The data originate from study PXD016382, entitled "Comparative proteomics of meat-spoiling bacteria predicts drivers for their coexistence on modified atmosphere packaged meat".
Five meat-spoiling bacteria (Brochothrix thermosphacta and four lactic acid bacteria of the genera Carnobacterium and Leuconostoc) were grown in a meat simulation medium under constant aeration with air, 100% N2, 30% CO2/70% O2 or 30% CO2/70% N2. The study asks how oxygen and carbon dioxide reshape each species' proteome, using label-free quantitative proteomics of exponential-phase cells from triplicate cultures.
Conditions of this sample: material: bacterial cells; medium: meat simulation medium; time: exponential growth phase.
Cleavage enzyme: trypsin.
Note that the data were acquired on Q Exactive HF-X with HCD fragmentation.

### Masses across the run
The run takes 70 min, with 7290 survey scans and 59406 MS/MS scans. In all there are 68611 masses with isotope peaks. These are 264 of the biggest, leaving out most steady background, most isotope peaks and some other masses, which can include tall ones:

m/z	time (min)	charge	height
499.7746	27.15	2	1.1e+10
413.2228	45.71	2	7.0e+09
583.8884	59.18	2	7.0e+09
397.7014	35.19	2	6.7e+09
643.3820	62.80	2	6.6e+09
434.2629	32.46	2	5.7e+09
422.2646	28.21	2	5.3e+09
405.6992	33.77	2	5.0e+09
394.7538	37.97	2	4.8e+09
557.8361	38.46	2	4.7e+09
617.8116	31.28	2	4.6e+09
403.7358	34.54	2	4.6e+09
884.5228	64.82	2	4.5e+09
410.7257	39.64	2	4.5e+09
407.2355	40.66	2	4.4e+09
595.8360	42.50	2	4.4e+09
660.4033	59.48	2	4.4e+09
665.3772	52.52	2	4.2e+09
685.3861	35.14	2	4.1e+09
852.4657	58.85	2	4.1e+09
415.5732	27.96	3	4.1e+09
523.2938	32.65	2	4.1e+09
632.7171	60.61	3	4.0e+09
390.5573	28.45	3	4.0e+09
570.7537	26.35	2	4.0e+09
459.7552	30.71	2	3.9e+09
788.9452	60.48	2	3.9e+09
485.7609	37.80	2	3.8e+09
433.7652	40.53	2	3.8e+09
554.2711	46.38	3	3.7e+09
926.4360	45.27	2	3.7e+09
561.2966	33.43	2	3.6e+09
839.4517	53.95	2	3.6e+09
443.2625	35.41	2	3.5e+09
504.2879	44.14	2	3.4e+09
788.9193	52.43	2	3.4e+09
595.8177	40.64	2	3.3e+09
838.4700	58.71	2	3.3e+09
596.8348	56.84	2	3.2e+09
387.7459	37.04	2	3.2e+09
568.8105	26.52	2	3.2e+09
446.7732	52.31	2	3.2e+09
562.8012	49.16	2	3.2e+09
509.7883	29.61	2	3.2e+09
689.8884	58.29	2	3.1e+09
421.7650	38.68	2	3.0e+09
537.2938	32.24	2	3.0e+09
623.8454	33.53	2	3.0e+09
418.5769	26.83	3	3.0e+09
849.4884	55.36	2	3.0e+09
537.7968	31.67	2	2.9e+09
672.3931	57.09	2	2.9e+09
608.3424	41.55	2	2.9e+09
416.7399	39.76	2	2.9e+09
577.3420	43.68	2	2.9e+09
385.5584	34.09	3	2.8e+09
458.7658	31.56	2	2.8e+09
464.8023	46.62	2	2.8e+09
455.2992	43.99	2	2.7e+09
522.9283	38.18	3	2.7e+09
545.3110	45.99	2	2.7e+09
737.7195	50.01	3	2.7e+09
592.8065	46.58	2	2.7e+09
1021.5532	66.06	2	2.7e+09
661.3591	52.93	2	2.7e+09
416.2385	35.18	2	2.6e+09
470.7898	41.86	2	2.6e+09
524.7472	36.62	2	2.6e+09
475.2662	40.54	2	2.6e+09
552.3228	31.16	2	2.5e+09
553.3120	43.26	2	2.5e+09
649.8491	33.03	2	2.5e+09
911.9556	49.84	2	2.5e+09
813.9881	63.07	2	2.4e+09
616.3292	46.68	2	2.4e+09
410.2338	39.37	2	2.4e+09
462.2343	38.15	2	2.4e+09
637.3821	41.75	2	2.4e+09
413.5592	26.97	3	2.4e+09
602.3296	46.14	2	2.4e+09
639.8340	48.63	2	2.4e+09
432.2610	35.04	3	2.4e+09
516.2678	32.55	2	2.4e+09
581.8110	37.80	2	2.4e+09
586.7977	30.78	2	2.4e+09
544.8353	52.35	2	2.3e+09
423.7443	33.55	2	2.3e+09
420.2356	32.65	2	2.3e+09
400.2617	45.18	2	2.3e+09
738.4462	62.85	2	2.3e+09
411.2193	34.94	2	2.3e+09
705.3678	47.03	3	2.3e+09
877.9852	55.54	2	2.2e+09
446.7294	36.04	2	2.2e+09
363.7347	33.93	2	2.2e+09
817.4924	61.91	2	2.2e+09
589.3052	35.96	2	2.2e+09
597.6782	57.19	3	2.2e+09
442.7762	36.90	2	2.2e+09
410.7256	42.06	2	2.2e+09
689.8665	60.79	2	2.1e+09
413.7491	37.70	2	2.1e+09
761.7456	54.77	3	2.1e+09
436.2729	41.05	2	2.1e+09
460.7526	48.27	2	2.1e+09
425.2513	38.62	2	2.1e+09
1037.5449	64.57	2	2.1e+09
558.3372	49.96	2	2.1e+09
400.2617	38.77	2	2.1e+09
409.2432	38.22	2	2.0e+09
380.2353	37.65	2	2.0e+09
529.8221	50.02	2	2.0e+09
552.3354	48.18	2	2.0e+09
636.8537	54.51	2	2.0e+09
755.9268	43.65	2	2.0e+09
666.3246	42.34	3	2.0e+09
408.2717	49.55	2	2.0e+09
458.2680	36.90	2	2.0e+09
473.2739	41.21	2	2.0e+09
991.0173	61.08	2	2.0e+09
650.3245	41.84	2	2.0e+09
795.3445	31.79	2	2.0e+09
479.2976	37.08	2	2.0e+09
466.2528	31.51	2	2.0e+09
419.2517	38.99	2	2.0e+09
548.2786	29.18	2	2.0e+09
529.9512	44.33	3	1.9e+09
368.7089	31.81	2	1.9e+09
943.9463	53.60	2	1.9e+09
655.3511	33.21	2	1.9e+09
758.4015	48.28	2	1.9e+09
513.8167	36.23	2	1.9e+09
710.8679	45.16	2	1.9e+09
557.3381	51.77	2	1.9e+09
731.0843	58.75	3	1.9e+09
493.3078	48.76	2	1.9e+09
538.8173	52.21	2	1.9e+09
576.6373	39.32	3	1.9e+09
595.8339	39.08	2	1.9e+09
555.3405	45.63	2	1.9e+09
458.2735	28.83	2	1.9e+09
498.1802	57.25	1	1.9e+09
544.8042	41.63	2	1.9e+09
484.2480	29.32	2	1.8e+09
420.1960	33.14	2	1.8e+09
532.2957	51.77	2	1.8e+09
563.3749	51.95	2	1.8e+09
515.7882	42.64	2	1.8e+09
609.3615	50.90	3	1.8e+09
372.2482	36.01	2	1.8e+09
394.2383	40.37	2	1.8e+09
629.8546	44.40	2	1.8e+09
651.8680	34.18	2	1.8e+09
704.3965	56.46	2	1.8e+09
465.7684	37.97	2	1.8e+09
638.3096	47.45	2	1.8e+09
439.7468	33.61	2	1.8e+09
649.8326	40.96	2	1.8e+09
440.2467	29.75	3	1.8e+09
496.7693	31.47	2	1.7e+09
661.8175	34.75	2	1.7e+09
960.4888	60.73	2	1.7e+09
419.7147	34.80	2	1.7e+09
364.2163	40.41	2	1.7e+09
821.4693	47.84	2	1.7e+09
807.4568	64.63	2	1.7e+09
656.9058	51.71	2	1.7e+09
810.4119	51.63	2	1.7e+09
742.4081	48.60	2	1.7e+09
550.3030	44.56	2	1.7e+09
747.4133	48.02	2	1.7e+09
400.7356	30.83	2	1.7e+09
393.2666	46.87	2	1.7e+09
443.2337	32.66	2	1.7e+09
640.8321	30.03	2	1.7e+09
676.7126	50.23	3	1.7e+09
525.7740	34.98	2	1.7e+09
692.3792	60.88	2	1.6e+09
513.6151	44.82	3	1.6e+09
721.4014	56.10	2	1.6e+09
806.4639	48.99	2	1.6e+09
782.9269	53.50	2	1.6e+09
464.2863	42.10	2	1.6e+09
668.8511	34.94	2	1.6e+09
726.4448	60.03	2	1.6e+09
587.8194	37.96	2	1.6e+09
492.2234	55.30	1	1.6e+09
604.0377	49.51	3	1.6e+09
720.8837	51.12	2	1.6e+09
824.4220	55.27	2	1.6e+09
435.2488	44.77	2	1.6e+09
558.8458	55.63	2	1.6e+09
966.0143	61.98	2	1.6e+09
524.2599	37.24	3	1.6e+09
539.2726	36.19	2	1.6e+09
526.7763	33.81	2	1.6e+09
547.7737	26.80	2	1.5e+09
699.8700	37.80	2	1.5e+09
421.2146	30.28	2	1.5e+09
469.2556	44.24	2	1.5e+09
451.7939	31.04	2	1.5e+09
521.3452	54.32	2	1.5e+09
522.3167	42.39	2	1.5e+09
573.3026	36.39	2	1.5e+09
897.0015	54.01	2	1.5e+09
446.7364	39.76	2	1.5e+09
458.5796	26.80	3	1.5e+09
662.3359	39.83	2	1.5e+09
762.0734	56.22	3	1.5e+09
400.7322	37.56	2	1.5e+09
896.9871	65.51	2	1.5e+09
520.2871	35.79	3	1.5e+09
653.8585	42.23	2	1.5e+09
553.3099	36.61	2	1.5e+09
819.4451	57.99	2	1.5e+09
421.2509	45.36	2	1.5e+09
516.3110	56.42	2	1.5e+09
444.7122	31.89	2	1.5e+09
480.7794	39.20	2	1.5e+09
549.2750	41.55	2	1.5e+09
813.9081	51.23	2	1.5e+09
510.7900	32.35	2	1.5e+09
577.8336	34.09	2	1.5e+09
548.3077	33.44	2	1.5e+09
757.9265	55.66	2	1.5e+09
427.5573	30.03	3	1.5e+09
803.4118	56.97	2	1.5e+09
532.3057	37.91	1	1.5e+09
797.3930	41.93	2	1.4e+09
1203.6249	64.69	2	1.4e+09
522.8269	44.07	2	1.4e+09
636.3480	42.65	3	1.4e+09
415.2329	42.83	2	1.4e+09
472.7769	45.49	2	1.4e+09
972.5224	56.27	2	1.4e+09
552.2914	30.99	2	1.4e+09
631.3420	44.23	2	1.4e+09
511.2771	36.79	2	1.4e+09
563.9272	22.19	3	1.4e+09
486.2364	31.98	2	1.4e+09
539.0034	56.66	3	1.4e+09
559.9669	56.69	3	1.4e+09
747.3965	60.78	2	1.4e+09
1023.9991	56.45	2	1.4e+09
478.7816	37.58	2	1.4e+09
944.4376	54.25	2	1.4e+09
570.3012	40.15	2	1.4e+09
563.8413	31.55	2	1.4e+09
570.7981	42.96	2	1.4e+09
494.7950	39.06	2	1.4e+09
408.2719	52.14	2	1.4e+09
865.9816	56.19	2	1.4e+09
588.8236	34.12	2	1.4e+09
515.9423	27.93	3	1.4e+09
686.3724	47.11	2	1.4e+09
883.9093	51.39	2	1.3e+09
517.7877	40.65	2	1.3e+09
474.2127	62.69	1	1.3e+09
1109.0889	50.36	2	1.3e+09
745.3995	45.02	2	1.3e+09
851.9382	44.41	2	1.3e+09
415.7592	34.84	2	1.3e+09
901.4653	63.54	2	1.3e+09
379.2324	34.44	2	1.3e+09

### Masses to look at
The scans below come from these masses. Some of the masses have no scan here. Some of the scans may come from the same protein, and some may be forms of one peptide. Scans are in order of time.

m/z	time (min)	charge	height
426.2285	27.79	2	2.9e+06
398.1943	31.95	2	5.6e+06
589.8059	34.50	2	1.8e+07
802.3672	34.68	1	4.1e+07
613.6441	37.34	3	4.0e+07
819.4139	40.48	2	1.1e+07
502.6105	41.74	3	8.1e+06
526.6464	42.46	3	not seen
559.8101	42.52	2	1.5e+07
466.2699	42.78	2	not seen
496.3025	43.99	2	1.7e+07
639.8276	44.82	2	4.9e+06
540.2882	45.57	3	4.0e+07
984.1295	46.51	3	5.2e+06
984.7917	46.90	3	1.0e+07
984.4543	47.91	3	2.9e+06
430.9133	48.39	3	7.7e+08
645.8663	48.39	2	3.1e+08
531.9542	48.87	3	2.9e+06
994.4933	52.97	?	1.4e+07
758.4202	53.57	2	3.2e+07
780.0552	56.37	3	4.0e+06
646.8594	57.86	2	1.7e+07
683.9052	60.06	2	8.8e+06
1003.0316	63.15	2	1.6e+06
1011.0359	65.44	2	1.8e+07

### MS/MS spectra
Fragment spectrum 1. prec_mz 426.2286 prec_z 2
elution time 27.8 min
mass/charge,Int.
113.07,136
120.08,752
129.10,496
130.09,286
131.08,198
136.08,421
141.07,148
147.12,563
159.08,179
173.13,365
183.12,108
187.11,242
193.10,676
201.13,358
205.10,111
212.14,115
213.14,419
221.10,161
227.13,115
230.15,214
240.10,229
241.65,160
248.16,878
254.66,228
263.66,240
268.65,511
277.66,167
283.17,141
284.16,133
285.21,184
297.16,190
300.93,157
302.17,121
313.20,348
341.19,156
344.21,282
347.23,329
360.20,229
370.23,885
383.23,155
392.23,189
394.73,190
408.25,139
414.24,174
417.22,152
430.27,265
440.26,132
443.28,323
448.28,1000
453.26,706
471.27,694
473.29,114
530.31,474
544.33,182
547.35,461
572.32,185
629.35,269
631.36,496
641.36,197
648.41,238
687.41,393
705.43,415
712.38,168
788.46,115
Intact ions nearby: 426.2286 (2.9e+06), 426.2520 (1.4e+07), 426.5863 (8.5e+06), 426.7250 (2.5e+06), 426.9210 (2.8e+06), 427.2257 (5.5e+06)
Possible identities: {"GYTGIQGR": 0.90}
Protein: histidine kinase (BTBSAS_10289, A0A1D2KC60)
Explained peaks: y3 (360.20), y4 (473.29), y5 (530.31), y6 (631.36), b2 (221.10), a2 (193.10), precursor-H2O++ (417.22), immonium Y (136.08)
Apparently also in the isolation window: RGVGTTGTVTVTK (3+), giving y1 (147.12), y2 (248.16), b3 (313.20), y3 (347.23), b4 (370.23), y4 (448.28), b5 (471.27), y5 (547.35), b6 (572.32), b7 (629.35), y7 (705.43)

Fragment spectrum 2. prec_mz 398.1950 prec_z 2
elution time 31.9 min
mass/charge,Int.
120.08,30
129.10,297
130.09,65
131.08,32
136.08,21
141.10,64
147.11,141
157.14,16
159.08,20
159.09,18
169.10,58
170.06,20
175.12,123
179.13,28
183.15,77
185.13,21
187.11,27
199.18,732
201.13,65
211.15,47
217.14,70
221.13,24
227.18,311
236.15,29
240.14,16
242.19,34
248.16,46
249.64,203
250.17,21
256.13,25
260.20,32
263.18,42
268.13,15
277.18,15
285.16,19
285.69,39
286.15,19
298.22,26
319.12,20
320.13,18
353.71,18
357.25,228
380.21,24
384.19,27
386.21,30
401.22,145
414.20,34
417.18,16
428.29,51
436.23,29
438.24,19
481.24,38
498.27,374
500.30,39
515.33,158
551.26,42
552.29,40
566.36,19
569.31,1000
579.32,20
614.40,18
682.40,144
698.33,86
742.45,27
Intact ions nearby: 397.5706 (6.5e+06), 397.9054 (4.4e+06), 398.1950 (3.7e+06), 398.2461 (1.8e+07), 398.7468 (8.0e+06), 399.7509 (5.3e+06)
Possible identities: {"PFDGMTK": 0.80, "other": 0.20}
Protein: Cof-type HAD-IIB family hydrolase (BTBSAS_40133, A0A291KEW8), if the peptide is right
Explained peaks: y1 (147.11), y2 (248.16), y4 (436.23), y6 (698.33), b4 (417.18), y1-H2O (129.10), y1-NH3 (130.09), a2 (217.14), immonium F (120.08)

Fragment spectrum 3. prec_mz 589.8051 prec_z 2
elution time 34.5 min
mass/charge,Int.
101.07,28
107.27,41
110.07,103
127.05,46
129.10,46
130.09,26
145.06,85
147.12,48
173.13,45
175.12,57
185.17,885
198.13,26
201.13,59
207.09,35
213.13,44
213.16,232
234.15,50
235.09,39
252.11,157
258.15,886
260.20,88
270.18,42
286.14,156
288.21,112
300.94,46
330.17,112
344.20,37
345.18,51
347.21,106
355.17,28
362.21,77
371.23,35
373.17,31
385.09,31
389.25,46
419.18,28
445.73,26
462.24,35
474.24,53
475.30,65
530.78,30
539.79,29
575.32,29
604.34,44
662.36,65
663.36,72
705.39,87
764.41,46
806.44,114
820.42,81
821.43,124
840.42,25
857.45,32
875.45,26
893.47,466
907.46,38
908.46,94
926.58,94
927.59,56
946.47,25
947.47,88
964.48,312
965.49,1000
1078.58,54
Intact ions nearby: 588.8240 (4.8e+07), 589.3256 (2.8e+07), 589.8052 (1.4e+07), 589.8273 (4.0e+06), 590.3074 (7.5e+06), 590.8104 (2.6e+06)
Possible identities: {"(cam)-DLSTTEIQSK": 0.60, "D(cam)LSTTEIQSK": 0.05, "other": 0.35}
Protein: Large ribosomal subunit protein uL29 (rpmC, A0A1D2L5H8), if the peptide is right
Explained peaks for the leading candidate: y1 (147.12), y2 (234.15), y3 (362.21), y4 (475.30), y5 (604.34), y6 (705.39), y7 (806.44), y8 (893.47), b2 (286.14), b3 (373.17), y1-H2O (129.10), y1-NH3 (130.09), y3-H2O (344.20), y8-H2O (875.45), b3-H2O (355.17), a1 (145.06), a2 (258.15), a3 (345.18), int(STTE) (419.18), immonium Q (101.07)

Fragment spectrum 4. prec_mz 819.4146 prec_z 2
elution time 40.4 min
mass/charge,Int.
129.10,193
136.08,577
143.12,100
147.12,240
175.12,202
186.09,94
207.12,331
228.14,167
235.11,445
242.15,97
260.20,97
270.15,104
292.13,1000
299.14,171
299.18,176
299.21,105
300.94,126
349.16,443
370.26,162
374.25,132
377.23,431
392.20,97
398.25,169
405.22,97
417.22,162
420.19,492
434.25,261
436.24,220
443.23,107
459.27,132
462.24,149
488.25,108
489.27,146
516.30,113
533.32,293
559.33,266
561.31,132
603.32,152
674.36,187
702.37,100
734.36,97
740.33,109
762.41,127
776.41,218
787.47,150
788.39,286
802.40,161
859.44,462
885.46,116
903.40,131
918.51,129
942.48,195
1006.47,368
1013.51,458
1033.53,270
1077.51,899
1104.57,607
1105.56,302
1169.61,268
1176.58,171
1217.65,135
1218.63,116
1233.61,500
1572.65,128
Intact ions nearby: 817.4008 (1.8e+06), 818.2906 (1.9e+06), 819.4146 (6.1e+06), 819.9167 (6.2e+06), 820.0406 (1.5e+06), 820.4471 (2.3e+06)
Possible identities: {"YAGLGVAM(ox)ANANDNIK": 0.99}
Protein: Cof-type HAD-IIB family hydrolase (BTBSAS_40133, A0A291KEW8)
Explained peaks: y1 (147.12), y2 (260.20), y3 (374.25), y4 (489.27), y5 (603.32), y6 (674.36), y7 (788.39), y8 (859.44), y9 (1006.47), y10 (1077.51), y11 (1176.58), y12 (1233.61), y14++ (702.37), b2 (235.11), b3 (292.13), b4 (405.22), b5 (462.24), b6 (561.31), y1-H2O (129.10), y9-CH4SO (942.48), y10-CH4SO (1013.51), y12-CH4SO (1169.61), a2 (207.12), a4 (377.23), a5 (434.25), int(AN) (186.09), int(NI) (228.14), int(AGL) (242.15), int(AGLG) (299.18), immonium Y (136.08)

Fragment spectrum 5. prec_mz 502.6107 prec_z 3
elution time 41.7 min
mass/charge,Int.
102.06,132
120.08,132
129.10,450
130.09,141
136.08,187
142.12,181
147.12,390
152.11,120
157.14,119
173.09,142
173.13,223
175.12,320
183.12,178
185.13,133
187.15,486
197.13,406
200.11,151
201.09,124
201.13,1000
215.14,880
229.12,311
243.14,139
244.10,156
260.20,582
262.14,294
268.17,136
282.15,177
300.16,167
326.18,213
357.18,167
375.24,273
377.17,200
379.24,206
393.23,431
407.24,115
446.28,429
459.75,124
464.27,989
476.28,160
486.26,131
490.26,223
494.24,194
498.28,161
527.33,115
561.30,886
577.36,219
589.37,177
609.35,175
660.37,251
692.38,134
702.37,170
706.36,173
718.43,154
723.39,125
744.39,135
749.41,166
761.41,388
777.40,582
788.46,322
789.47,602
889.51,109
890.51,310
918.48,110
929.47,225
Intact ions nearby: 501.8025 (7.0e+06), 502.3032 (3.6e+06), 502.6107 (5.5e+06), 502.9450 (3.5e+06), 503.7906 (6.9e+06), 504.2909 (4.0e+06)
Possible identities: {"VKEAVETGDIAAFR": 0.99}
Protein: Small ribosomal subunit biogenesis GTPase RsgA (rsgA, A0A1D2LHF2)
Explained peaks: y1 (175.12), y3 (393.23), y4 (464.27), y5 (577.36), y6 (692.38), y7 (749.41), b5 (527.33), b9 (929.47), immonium E (102.06), immonium F (120.08)
Apparently also in the isolation window: LTAQITDLK (2+), giving y1 (147.12), b2 (215.14), y2 (260.20), y4 (476.28), y5 (589.37), y7 (788.46), y8 (889.51)

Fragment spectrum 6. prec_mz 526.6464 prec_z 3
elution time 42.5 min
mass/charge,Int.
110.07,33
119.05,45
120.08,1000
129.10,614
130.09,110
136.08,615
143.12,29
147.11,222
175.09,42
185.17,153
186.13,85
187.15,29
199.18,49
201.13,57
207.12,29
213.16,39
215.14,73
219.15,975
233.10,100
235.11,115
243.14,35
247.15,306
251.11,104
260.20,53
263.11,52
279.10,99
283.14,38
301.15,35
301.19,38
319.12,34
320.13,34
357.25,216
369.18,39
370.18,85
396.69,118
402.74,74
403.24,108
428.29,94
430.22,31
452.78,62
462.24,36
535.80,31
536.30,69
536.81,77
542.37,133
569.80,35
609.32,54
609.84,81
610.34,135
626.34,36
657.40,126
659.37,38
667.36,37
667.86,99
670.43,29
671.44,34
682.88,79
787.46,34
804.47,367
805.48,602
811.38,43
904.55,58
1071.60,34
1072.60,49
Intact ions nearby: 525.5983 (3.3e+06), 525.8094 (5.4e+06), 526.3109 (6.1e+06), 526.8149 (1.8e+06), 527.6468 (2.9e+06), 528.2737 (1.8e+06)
Possible identities: {"VIILNEYKQESIK with an M+1 precursor": 0.65, "other": 0.35}
Protein: Small ribosomal subunit biogenesis GTPase RsgA (rsgA, A0A1D2LHF2), if the peptide is right
Explained peaks: y1 (147.11), y2 (260.20), y9++ (569.80), y10++ (626.34), y11++ (682.88), b2 (213.16), b11++ (659.37), y1-H2O (129.10), y1-NH3 (130.09), a2 (185.17), immonium Y (136.08)

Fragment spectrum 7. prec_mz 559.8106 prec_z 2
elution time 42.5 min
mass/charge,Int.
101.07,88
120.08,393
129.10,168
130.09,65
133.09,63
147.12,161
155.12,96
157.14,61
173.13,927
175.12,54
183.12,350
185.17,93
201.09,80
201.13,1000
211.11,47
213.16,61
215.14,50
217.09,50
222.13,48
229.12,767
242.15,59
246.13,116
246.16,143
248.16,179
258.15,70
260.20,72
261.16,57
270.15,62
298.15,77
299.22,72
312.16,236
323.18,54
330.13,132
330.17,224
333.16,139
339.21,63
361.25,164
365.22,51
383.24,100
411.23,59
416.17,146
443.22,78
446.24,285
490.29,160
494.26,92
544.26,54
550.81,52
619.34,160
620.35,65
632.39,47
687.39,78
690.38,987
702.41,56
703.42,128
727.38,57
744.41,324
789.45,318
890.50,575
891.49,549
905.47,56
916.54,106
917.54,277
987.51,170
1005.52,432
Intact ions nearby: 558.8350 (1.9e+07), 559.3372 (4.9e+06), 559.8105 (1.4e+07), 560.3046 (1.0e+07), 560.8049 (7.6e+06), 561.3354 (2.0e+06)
Possible identities: {"IDTVAEELTK": 0.99}
Protein: 3-phosphoshikimate 1-carboxyvinyltransferase (aroA, A0A1D2LDS6)
Explained peaks: y1 (147.12), y2 (248.16), y3 (361.25), y4 (490.29), y5 (619.34), y6 (690.38), y7 (789.45), y8 (890.50), y9 (1005.52), b2 (229.12), b3 (330.17), y1-H2O (129.10), y1-NH3 (130.09), y9-H2O (987.51), y9-H2O++ (494.26), b2-H2O (211.11), b3-H2O (312.16), b4-H2O (411.23), a2 (201.13), precursor-H2O++ (550.81), int(AE) (201.09), int(LT) (215.14), int(DT) (217.09), int(AEE) (330.13), int(AEEL) (443.22)

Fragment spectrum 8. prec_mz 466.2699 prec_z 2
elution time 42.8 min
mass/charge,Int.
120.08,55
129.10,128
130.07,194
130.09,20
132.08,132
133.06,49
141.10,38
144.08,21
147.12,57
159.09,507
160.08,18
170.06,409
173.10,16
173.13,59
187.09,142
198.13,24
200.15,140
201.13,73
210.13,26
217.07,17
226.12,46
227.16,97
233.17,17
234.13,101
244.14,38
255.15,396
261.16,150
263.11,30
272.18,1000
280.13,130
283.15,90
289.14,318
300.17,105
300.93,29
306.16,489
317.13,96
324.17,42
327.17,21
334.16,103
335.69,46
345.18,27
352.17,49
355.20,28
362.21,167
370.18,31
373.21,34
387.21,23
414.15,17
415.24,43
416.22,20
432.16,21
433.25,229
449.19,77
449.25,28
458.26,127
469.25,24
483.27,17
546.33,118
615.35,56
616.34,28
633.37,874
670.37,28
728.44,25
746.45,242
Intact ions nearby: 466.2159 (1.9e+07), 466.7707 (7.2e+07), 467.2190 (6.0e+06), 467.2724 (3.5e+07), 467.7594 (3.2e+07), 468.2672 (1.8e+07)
Possible identities: unknown

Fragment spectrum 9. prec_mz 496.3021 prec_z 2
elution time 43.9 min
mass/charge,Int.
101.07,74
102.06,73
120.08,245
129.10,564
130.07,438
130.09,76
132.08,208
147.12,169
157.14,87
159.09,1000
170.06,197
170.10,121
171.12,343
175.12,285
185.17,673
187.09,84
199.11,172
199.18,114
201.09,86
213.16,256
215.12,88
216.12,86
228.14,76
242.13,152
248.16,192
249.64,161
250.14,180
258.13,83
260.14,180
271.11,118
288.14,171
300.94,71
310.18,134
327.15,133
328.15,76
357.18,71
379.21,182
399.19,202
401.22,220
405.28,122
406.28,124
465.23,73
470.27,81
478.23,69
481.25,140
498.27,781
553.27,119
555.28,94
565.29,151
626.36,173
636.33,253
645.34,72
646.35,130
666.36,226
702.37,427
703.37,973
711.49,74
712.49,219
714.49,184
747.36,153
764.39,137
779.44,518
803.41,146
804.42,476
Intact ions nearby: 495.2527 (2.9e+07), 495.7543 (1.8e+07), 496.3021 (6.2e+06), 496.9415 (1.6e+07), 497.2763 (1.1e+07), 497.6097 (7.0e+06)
Possible identities: {"VIILNEYK": 0.99}
Protein: Small ribosomal subunit biogenesis GTPase RsgA (rsgA, A0A1D2LHF2)
Explained peaks: y1 (147.12), y2 (310.18), y4 (553.27), y5 (666.36), y6 (779.44), b2 (213.16), y1-H2O (129.10), y1-NH3 (130.09), a2 (185.17), immonium E (102.06)
Apparently also in the isolation window: WTGFPPER (2+), giving y1 (175.12), b2 (288.14), y3 (401.22), y4 (498.27), y5 (645.34), y6 (702.37), y7 (803.41)

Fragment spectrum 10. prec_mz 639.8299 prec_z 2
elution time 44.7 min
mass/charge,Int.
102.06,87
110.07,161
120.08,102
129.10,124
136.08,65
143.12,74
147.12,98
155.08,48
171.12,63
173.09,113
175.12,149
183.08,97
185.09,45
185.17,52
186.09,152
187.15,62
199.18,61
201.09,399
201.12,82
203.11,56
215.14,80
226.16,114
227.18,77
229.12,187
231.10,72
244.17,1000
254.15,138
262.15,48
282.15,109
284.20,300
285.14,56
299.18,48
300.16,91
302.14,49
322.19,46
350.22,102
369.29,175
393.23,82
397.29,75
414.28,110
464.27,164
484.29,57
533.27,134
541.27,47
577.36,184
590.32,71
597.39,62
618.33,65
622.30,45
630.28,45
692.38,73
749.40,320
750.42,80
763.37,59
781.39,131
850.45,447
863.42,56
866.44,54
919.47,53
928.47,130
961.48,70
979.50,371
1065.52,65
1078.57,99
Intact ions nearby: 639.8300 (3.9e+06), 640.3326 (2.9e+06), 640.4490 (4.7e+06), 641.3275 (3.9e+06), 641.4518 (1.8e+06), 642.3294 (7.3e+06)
Against scan 5, this peptide measures about 227.17 Da lighter. The peaks in common include that scan's y1, y3, y4, y5, y6 and y7. Moved by the same mass: scan 5's b5 to 300.16 (b3 here).
Possible identities: {"EAVETGDIAAFR": 0.99}
Protein: Small ribosomal subunit biogenesis GTPase RsgA (rsgA, A0A1D2LHF2)
Explained peaks: y1 (175.12), y2 (322.19), y3 (393.23), y4 (464.27), y5 (577.36), y6 (692.38), y7 (749.40), y8 (850.45), y9 (979.50), y10 (1078.57), b2 (201.09), b3 (300.16), y9-H2O (961.48), b2-H2O (183.08), b3-H2O (282.15), a1 (102.06), a2 (173.09), immonium F (120.08)

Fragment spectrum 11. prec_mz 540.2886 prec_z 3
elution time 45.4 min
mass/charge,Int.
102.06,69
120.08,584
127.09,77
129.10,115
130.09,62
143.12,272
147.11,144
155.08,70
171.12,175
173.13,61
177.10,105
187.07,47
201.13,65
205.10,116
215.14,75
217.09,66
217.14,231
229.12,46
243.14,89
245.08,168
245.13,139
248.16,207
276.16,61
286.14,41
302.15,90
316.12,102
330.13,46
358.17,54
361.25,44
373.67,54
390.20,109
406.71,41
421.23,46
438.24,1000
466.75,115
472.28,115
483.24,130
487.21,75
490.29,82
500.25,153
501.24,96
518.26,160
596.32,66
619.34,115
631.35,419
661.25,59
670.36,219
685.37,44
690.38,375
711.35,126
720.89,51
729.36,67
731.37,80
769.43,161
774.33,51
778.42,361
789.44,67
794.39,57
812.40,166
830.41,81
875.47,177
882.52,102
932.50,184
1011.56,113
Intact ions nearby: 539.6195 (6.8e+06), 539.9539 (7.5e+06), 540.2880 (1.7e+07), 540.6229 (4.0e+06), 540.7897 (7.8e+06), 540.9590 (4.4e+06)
Compared with scan 7, the neutral mass is about 500.24 Da heavier. Recurring here: scan 7's y1, y2, y3, y4, y5, y6 and y7. Shifted by that mass: scan 7's b2 to 729.36 (b6 here), b3 to 830.41 (b7 here).
Possible identities: {"ETNRIDTVAEELTK": 0.99}
Protein: 3-phosphoshikimate 1-carboxyvinyltransferase (aroA, A0A1D2LDS6)
Explained peaks: y1 (147.11), y2 (248.16), y3 (361.25), y4 (490.29), y5 (619.34), y6 (690.38), y7 (789.44), b6 (729.36), b7 (830.41), y1-H2O (129.10), y1-NH3 (130.09), y4-H2O (472.28), b4-H2O (483.24), b5-H2O (596.32), b6-H2O (711.35), b7-H2O (812.40), b7-H2O++ (406.71), a1 (102.06), int(AEE) (330.13)

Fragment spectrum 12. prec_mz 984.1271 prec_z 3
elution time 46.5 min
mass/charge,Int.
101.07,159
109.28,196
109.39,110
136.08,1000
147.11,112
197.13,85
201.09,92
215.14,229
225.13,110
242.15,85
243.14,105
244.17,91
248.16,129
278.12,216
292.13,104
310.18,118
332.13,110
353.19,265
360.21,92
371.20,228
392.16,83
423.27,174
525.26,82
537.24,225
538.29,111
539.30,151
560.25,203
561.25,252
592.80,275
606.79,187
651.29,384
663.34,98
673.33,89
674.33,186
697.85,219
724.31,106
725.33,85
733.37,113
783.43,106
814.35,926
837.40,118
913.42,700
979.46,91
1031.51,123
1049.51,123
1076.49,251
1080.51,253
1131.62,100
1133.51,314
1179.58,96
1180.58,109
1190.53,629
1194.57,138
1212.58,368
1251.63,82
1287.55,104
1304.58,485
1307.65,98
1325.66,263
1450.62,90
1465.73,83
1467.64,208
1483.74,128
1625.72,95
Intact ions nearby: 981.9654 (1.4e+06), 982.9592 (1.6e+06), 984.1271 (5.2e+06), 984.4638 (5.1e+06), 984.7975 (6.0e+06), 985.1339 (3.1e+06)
Possible identities: {"ELQLEQHNGYISAYNGGYVYNC(cam)ETK": 0.99}
Protein: Cof-type HAD-IIB family hydrolase (BTBSAS_40133, A0A291KEW8)
Explained peaks: y1 (147.11), y2 (248.16), y4 (537.24), y5 (651.29), y6 (814.35), y7 (913.42), y8 (1076.49), y9 (1133.51), y10 (1190.53), y11 (1304.58), y12 (1467.64), y14 (1625.72), b2 (243.14), b3 (371.20), b9 (1049.51), b9++ (525.26), b10 (1212.58), b10++ (606.79), b11 (1325.66), b11++ (663.34), b13 (1483.74), y11-NH3 (1287.55), y12-NH3 (1450.62), y12-H2O++ (725.33), b2-H2O (225.13), b3-H2O (353.19), b9-H2O (1031.51), b10-H2O (1194.57), b11-H2O (1307.65), b12-H2O++ (697.85), b13-H2O (1465.73), b13-H2O++ (733.37), a2 (215.14), int(LQ) (242.15), int(YN) (278.12), int(YNGG) (392.16), immonium Q (101.07), immonium Y (136.08)

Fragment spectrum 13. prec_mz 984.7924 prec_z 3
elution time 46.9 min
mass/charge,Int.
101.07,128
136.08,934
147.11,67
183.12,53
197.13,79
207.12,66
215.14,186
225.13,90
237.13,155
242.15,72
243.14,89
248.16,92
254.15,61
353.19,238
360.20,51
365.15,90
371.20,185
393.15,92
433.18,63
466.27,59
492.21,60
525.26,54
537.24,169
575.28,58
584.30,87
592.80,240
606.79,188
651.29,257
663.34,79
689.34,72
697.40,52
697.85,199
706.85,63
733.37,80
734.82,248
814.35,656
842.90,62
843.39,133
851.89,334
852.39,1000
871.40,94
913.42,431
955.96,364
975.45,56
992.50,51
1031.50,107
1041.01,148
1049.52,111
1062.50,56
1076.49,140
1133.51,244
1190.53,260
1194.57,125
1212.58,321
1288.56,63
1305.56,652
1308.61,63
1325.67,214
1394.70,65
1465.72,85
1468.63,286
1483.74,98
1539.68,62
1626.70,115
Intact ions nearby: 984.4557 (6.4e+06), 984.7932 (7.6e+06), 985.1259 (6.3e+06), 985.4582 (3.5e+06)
Possible identities: {"ELQLEQHNGYISAYN(deam)GGYVYNC(cam)ETK with an M+1 precursor": 0.90}
Protein: Cof-type HAD-IIB family hydrolase (BTBSAS_40133, A0A291KEW8)
Explained peaks: y1 (147.11), y2 (248.16), y4 (537.24), y5 (651.29), y6 (814.35), y7 (913.42), y8 (1076.49), y9 (1133.51), y10 (1190.53), y11 (1305.56), y12 (1468.63), y12++ (734.82), y13 (1539.68), y14 (1626.70), b2 (243.14), b3 (371.20), b8 (992.50), b9 (1049.52), b9++ (525.26), b10 (1212.58), b10++ (606.79), b11 (1325.67), b11++ (663.34), b12++ (706.85), b13 (1483.74), b2-H2O (225.13), b3-H2O (353.19), b4-H2O (466.27), b9-H2O (1031.50), b10-H2O (1194.57), b12-H2O (1394.70), b12-H2O++ (697.85), b13-H2O (1465.72), b13-H2O++ (733.37), a2 (215.14), int(LQ) (242.15), int(YN(deam)GG) (393.15), immonium Q (101.07), immonium Y (136.08)

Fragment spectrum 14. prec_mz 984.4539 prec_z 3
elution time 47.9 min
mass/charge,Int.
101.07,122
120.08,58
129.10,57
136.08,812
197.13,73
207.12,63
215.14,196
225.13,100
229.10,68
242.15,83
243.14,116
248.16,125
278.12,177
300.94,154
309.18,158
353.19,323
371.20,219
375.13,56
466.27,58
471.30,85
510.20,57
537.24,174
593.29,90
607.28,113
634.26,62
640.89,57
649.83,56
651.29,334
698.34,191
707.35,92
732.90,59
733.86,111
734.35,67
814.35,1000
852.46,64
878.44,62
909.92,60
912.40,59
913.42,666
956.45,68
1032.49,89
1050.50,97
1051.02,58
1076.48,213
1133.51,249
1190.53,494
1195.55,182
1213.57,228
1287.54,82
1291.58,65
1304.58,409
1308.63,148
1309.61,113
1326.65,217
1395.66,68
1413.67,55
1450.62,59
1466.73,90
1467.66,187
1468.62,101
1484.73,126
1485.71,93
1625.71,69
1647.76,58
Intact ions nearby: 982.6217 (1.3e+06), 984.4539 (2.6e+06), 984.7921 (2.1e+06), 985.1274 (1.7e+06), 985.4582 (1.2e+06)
Compared with scan 12, the neutral mass is about 0.98 Da heavier. The peaks in common include scan 12's y5, y6, y7, y8, y9, y10, y11 and y14. Moved by the same mass, divided by the ion's charge: scan 12's b9 to 1050.50, b10 to 1213.57, b10++ to 607.28, b11 to 1326.65, b13 to 1484.73.
Possible identities: {"ELQLEQHN(deam)GYISAYNGGYVYNC(cam)ETK": 0.95}
Protein: Cof-type HAD-IIB family hydrolase (BTBSAS_40133, A0A291KEW8)
Explained peaks: y2 (248.16), y4 (537.24), y5 (651.29), y6 (814.35), y7 (913.42), y8 (1076.48), y9 (1133.51), y10 (1190.53), y11 (1304.58), y14 (1625.71), b2 (243.14), b3 (371.20), b7 (878.44), b9 (1050.50), b10 (1213.57), b10++ (607.28), b11 (1326.65), b12++ (707.35), b13 (1484.73), y1-H2O (129.10), y5-NH3 (634.26), y11-NH3 (1287.54), y12-NH3 (1450.62), b2-H2O (225.13), b3-H2O (353.19), b4-H2O (466.27), b9-H2O (1032.49), b10-H2O (1195.55), b11-H2O (1308.63), b12-H2O (1395.66), b12-H2O++ (698.34), b13-H2O++ (733.86), b13-NH3++ (734.35), a2 (215.14), int(NGG) (229.10), int(LQ) (242.15), int(YN) (278.12), int(EQHN(deam)) (510.20), immonium Q (101.07), immonium Y (136.08)

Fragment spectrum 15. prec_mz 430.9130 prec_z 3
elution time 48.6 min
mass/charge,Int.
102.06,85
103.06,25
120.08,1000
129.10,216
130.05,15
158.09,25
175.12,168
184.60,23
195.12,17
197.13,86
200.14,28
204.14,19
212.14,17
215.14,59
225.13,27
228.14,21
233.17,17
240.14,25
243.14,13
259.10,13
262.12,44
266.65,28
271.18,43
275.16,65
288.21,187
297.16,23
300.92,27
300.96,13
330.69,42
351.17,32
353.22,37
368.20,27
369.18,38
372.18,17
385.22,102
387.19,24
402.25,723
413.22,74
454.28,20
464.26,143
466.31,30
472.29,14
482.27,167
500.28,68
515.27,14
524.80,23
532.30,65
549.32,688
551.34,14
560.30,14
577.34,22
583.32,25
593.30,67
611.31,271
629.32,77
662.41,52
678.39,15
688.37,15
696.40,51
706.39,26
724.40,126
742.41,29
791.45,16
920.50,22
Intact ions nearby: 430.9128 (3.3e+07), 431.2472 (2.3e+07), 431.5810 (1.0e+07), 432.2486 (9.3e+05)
Possible identities: {"ELKEELFNLR": 0.99}
Protein: Large ribosomal subunit protein uL29 (rpmC, A0A1D2L5H8)
Explained peaks: y1 (175.12), y2 (288.21), y3 (402.25), y4 (549.32), y4++ (275.16), y5 (662.41), y6 (791.45), y7 (920.50), y8++ (524.80), b2 (243.14), b4 (500.28), b5 (629.32), b6 (742.41), y1-NH3 (158.09), y2-NH3 (271.18), y3-NH3 (385.22), y4-NH3 (532.30), y4-NH3++ (266.65), b2-H2O (225.13), b3-H2O (353.22), b4-H2O (482.27), b5-H2O (611.31), b6-H2O (724.40), a1 (102.06), a2 (215.14), int(NL-CO) (200.14), int(NL) (228.14), int(EE) (259.10), int(FN) (262.12), int(KEE-H2O) (369.18), int(EEL) (372.18), int(KEE) (387.19), immonium F (120.08)

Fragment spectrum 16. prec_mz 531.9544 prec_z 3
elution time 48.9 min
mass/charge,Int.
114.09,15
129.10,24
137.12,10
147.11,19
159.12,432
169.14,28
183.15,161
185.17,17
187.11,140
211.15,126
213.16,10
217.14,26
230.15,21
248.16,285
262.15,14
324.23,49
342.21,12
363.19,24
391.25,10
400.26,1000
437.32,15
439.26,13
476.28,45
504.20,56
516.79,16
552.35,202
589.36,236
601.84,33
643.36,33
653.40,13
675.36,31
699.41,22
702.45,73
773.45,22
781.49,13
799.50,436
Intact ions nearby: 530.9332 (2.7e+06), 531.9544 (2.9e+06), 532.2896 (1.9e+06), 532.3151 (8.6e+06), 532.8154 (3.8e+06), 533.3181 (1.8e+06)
Possible identities: {"LMM(ox)GILAGRPFESR": 0.70, "LM(ox)MGILAGRPFESR": 0.15}
Protein: 3-phosphoshikimate 1-carboxyvinyltransferase (aroA, A0A1D2LDS6)
Explained peaks for the leading candidate: y2 (262.15), y9++ (516.79), y11++ (601.84), b6 (675.36), a2 (217.14)

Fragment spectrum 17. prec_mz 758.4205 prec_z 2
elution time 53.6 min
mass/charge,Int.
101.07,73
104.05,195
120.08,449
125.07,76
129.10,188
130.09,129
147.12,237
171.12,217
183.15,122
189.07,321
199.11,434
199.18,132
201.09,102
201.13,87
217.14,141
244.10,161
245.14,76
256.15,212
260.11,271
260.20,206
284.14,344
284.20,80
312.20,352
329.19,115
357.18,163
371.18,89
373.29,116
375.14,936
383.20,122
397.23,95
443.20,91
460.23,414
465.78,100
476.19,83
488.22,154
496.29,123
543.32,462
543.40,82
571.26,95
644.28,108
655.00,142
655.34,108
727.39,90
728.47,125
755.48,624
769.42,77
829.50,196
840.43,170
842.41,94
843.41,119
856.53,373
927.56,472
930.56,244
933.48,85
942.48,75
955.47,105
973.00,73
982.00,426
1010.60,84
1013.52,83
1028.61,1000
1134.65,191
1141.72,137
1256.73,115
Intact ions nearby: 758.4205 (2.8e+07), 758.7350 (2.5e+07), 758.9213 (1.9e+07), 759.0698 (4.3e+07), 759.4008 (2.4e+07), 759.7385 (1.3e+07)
Possible identities: {"MGADITATPDGLIIK": 0.99}
Protein: 3-phosphoshikimate 1-carboxyvinyltransferase (aroA, A0A1D2LDS6)
Explained peaks: y1 (147.12), y2 (260.20), y3 (373.29), y7 (755.48), y8 (856.53), y9 (927.56), y10 (1028.61), y12 (1256.73), b2 (189.07), b3 (260.11), b4 (375.14), b5 (488.22), y1-H2O (129.10), y1-NH3 (130.09), y10-H2O (1010.60), b6-H2O (571.26), a5 (460.23), int(GL) (171.12), int(GAD) (244.10), int(GLI) (284.20), int(GADI) (357.18), int(PDGL) (383.20), int(PDGLI) (496.29), immonium M (104.05)
Apparently also in the isolation window: TPIPWSSADNAGFTTGKPWLK (3+), giving b2 (199.11), b3 (312.20), y7 (829.50), b8 (840.43), y8 (930.56), b9 (955.47), y10 (1134.65)

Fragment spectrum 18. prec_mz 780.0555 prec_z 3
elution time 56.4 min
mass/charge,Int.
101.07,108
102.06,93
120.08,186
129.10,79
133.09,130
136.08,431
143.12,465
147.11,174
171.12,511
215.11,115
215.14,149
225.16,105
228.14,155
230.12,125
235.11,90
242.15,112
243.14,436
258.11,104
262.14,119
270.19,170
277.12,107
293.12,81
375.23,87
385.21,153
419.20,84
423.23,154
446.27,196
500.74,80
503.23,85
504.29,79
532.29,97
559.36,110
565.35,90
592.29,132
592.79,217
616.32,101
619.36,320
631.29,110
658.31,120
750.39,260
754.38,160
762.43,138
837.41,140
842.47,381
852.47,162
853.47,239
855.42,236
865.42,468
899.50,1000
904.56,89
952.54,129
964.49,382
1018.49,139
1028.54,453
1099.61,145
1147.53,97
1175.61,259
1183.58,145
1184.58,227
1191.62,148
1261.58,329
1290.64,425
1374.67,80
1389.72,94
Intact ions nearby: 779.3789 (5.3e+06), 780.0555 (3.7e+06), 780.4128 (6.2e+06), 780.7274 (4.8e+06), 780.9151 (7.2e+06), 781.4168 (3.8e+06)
Possible identities: {"RPNEWATYEGGLVDMPVFEK": 0.99}
Protein: Cof-type HAD-IIB family hydrolase (BTBSAS_40133, A0A291KEW8)
Explained peaks: y1 (147.11), y3 (423.23), y5 (619.36), y6 (750.39), y7 (865.42), y8 (964.49), y11 (1191.62), b6 (754.38), b7 (855.42), b8 (1018.49), b9 (1147.53), b11 (1261.58), b11++ (631.29), b12 (1374.67), y1-H2O (129.10), y4-H2O (504.29), b7-H2O (837.41), b8-H2O++ (500.74), int(GGL) (228.14), int(GLV) (270.19), int(GLVD) (385.21), immonium E (102.06), immonium F (120.08), immonium Y (136.08)

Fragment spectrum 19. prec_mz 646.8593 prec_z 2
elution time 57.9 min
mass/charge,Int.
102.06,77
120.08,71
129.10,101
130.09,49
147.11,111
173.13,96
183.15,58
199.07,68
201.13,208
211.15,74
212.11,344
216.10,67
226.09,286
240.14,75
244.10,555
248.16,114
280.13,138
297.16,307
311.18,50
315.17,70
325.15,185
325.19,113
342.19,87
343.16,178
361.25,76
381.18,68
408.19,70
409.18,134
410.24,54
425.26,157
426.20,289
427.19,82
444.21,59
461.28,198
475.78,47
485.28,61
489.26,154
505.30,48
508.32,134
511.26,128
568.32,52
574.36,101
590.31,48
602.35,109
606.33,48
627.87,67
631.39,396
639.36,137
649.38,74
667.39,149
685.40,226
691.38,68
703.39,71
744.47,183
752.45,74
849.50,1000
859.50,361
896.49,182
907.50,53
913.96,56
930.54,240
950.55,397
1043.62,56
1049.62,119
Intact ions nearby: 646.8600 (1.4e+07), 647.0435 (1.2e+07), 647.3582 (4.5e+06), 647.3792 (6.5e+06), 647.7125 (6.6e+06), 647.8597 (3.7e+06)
Possible identities: {"ENVTPLMFITK": 0.99}
Protein: Small ribosomal subunit biogenesis GTPase RsgA (rsgA, A0A1D2LHF2)
Explained peaks: y1 (147.11), y2 (248.16), y3 (361.25), y4 (508.32), y5 (639.36), y6 (752.45), y7 (849.50), y7++ (425.26), y8 (950.55), y8++ (475.78), y9 (1049.62), b2 (244.10), b3 (343.16), y1-H2O (129.10), y1-NH3 (130.09), y5-H2O++ (311.18), b2-H2O (226.09), b3-H2O (325.15), b4-H2O (426.20), b4-NH3 (427.19), a1 (102.06), a2 (216.10), a3 (315.17), int(VT-CO) (173.13), int(PL-CO) (183.15), int(VT) (201.13), int(PL) (211.15), int(PLM) (342.19), int(PLMF) (489.26), int(PLMFI) (602.35), int(PLMFIT) (703.39), immonium F (120.08)
Apparently also in the isolation window: EKGGLTVPNLADLGLSNIK (3+), giving y4 (461.28), b5 (485.28), y5 (574.36), y6 (631.39), b7 (685.40), y7 (744.47), y8 (859.50), b9 (896.49), y9 (930.54), y10 (1043.62)

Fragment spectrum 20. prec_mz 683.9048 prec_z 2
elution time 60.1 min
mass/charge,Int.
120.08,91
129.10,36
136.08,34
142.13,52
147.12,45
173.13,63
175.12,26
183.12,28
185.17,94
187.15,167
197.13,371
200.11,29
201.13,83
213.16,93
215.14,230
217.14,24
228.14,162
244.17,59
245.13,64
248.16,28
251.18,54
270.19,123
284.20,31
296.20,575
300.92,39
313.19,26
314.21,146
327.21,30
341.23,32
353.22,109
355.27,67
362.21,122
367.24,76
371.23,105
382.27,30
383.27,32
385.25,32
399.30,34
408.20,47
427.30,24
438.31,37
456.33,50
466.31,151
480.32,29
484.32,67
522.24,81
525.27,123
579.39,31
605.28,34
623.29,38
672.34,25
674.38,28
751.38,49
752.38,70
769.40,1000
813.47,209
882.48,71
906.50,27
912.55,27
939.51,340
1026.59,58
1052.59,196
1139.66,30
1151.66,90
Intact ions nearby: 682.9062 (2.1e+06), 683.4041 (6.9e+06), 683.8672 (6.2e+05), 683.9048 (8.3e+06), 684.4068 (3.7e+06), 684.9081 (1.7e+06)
Possible identities: {"ITVLGIPFYNTK with an M+1 precursor": 0.90}
Explained peaks: y1 (147.12), y2 (248.16), y3 (362.21), y4 (525.27), y5 (672.34), y6 (769.40), y7 (882.48), y8 (939.51), y9 (1052.59), y10 (1151.66), b2 (215.14), b3 (314.21), b4 (427.30), b5 (484.32), y1-H2O (129.10), y6-H2O (751.38), b2-H2O (197.13), b3-H2O (296.20), b5-H2O (466.31), b6-H2O (579.39), a2 (187.15), a4 (399.30), a5 (456.33), int(TV-CO) (173.13), int(TV-H2O) (183.12), int(VL-CO) (185.17), int(TV) (201.13), int(VL) (213.16), int(PF-CO) (217.14), int(PF) (245.13), int(VLG) (270.19), int(LGI) (284.20), int(TVLG) (371.23), int(VLGI) (383.27), int(PFY) (408.20), int(PFYN) (522.24), int(PFYNT) (623.29), immonium F (120.08), immonium Y (136.08), y6-H2O M+1 (752.38)

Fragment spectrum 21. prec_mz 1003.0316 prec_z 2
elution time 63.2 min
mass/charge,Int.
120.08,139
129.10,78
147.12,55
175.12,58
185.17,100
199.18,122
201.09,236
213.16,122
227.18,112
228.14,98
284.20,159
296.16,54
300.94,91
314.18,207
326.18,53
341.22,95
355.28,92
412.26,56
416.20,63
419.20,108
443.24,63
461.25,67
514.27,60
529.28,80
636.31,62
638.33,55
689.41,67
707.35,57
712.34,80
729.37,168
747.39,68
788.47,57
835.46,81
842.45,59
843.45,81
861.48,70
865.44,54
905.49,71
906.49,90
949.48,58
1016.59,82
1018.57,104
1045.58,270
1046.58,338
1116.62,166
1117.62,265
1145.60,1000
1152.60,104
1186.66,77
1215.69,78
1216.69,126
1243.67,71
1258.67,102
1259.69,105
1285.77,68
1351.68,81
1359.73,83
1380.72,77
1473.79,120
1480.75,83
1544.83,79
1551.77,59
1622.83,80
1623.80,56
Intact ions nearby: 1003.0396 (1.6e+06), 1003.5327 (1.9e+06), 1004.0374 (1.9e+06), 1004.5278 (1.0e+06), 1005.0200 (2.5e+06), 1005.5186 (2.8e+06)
Possible identities: {"EAIFANTIPVELAQEMTK": 0.99}
Protein: Cof-type HAD-IIB family hydrolase (BTBSAS_40133, A0A291KEW8)
Explained peaks: y1 (147.12), y5 (636.31), y6 (707.35), y8 (949.48), y10 (1145.60), y12 (1359.73), y13 (1473.79), y14 (1544.83), b2 (201.09), b3 (314.18), b4 (461.25), y1-H2O (129.10), b3-H2O (296.16), b4-H2O (443.24), b5-H2O (514.27), b7-H2O (729.37), b8-H2O (842.45), int(PVE) (326.18), immonium F (120.08)

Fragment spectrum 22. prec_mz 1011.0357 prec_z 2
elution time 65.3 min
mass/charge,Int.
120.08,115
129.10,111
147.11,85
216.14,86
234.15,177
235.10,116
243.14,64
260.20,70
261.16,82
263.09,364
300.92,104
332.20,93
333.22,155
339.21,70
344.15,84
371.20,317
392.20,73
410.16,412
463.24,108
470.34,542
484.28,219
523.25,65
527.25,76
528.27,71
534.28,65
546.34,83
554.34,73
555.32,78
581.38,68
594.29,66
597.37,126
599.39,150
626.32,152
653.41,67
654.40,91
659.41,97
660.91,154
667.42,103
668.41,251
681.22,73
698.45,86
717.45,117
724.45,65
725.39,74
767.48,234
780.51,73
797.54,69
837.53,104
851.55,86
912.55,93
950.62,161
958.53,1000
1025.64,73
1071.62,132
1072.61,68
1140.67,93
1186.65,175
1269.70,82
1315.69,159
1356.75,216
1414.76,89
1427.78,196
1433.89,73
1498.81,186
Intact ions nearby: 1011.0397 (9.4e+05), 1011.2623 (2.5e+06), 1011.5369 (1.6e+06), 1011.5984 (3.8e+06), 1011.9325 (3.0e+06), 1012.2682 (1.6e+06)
Possible identities: {"MMFLAASEDLDVVEPLIK": 0.99}
Protein: Cof-type HAD-IIB family hydrolase (BTBSAS_40133, A0A291KEW8)
Explained peaks: y1 (147.11), y2 (260.20), y4 (470.34), y5 (599.39), y6 (698.45), y8 (912.55), y9 (1025.64), y10 (1140.67), y12 (1356.75), y13 (1427.78), y14 (1498.81), b2 (263.09), b3 (410.16), b4 (523.25), b5 (594.29), y1-H2O (129.10), a2 (235.10), int(FLA) (332.20), int(DLD) (344.15), int(MFL) (392.20), int(MFLA) (463.24), immonium F (120.08)

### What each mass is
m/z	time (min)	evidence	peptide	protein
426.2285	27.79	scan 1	GYTGIQGR	histidine kinase (A0A1D2KC60)
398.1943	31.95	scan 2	PFDGMTK (uncertain)	Cof-type HAD-IIB family hydrolase (A0A291KEW8), if the peptide is right
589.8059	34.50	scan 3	(cam)-DLSTTEIQSK (uncertain)	rpmC, if the peptide is right
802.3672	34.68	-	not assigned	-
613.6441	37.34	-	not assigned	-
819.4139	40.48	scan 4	YAGLGVAM(ox)ANANDNIK	Cof-type HAD-IIB family hydrolase (A0A291KEW8)
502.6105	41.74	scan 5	VKEAVETGDIAAFR	rsgA
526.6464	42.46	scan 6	VIILNEYKQESIK with an M+1 precursor (uncertain)	rsgA, if the peptide is right
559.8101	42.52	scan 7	IDTVAEELTK	aroA
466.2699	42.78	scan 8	not assigned	-
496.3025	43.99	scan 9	VIILNEYK	rsgA
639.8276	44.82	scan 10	EAVETGDIAAFR	rsgA
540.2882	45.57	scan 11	ETNRIDTVAEELTK	aroA
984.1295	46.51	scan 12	ELQLEQHNGYISAYNGGYVYNC(cam)ETK	Cof-type HAD-IIB family hydrolase (A0A291KEW8)
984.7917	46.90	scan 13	ELQLEQHNGYISAYN(deam)GGYVYNC(cam)ETK with an M+1 precursor	Cof-type HAD-IIB family hydrolase (A0A291KEW8)
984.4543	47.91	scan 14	ELQLEQHN(deam)GYISAYNGGYVYNC(cam)ETK	Cof-type HAD-IIB family hydrolase (A0A291KEW8)
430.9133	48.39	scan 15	ELKEELFNLR	rpmC
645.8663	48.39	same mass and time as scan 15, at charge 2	ELKEELFNLR	rpmC
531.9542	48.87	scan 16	LMM(ox)GILAGRPFESR (site uncertain)	aroA
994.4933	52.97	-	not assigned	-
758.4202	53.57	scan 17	MGADITATPDGLIIK	aroA
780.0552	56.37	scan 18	RPNEWATYEGGLVDMPVFEK	Cof-type HAD-IIB family hydrolase (A0A291KEW8)
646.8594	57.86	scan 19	ENVTPLMFITK	rsgA
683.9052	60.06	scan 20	ITVLGIPFYNTK with an M+1 precursor	-
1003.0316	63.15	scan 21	EAIFANTIPVELAQEMTK	Cof-type HAD-IIB family hydrolase (A0A291KEW8)
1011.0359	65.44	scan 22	MMFLAASEDLDVVEPLIK	Cof-type HAD-IIB family hydrolase (A0A291KEW8)

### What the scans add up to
- Scans 4, 12, 13, 14, 18, 21 and 22: 5 peptides of Cof-type HAD-IIB family hydrolase (BTBSAS_40133, A0A291KEW8). These scans cover residues 55-97, 118-137, 151-168 and 227-242 of its 268 residues. Scan 2 may belong here too.
- Scans 5, 9, 10 and 19: 4 peptides of Small ribosomal subunit biogenesis GTPase RsgA (rsgA, A0A1D2LHF2). These scans cover residues 104-114, 140-147 and 263-276 of its 294 residues. Scan 6 may belong here too.
- Scans 7, 11, 16 and 17: 4 peptides of 3-phosphoshikimate 1-carboxyvinyltransferase (aroA, A0A1D2LDS6). These scans cover residues 97-110 and 340-368 of its 425 residues.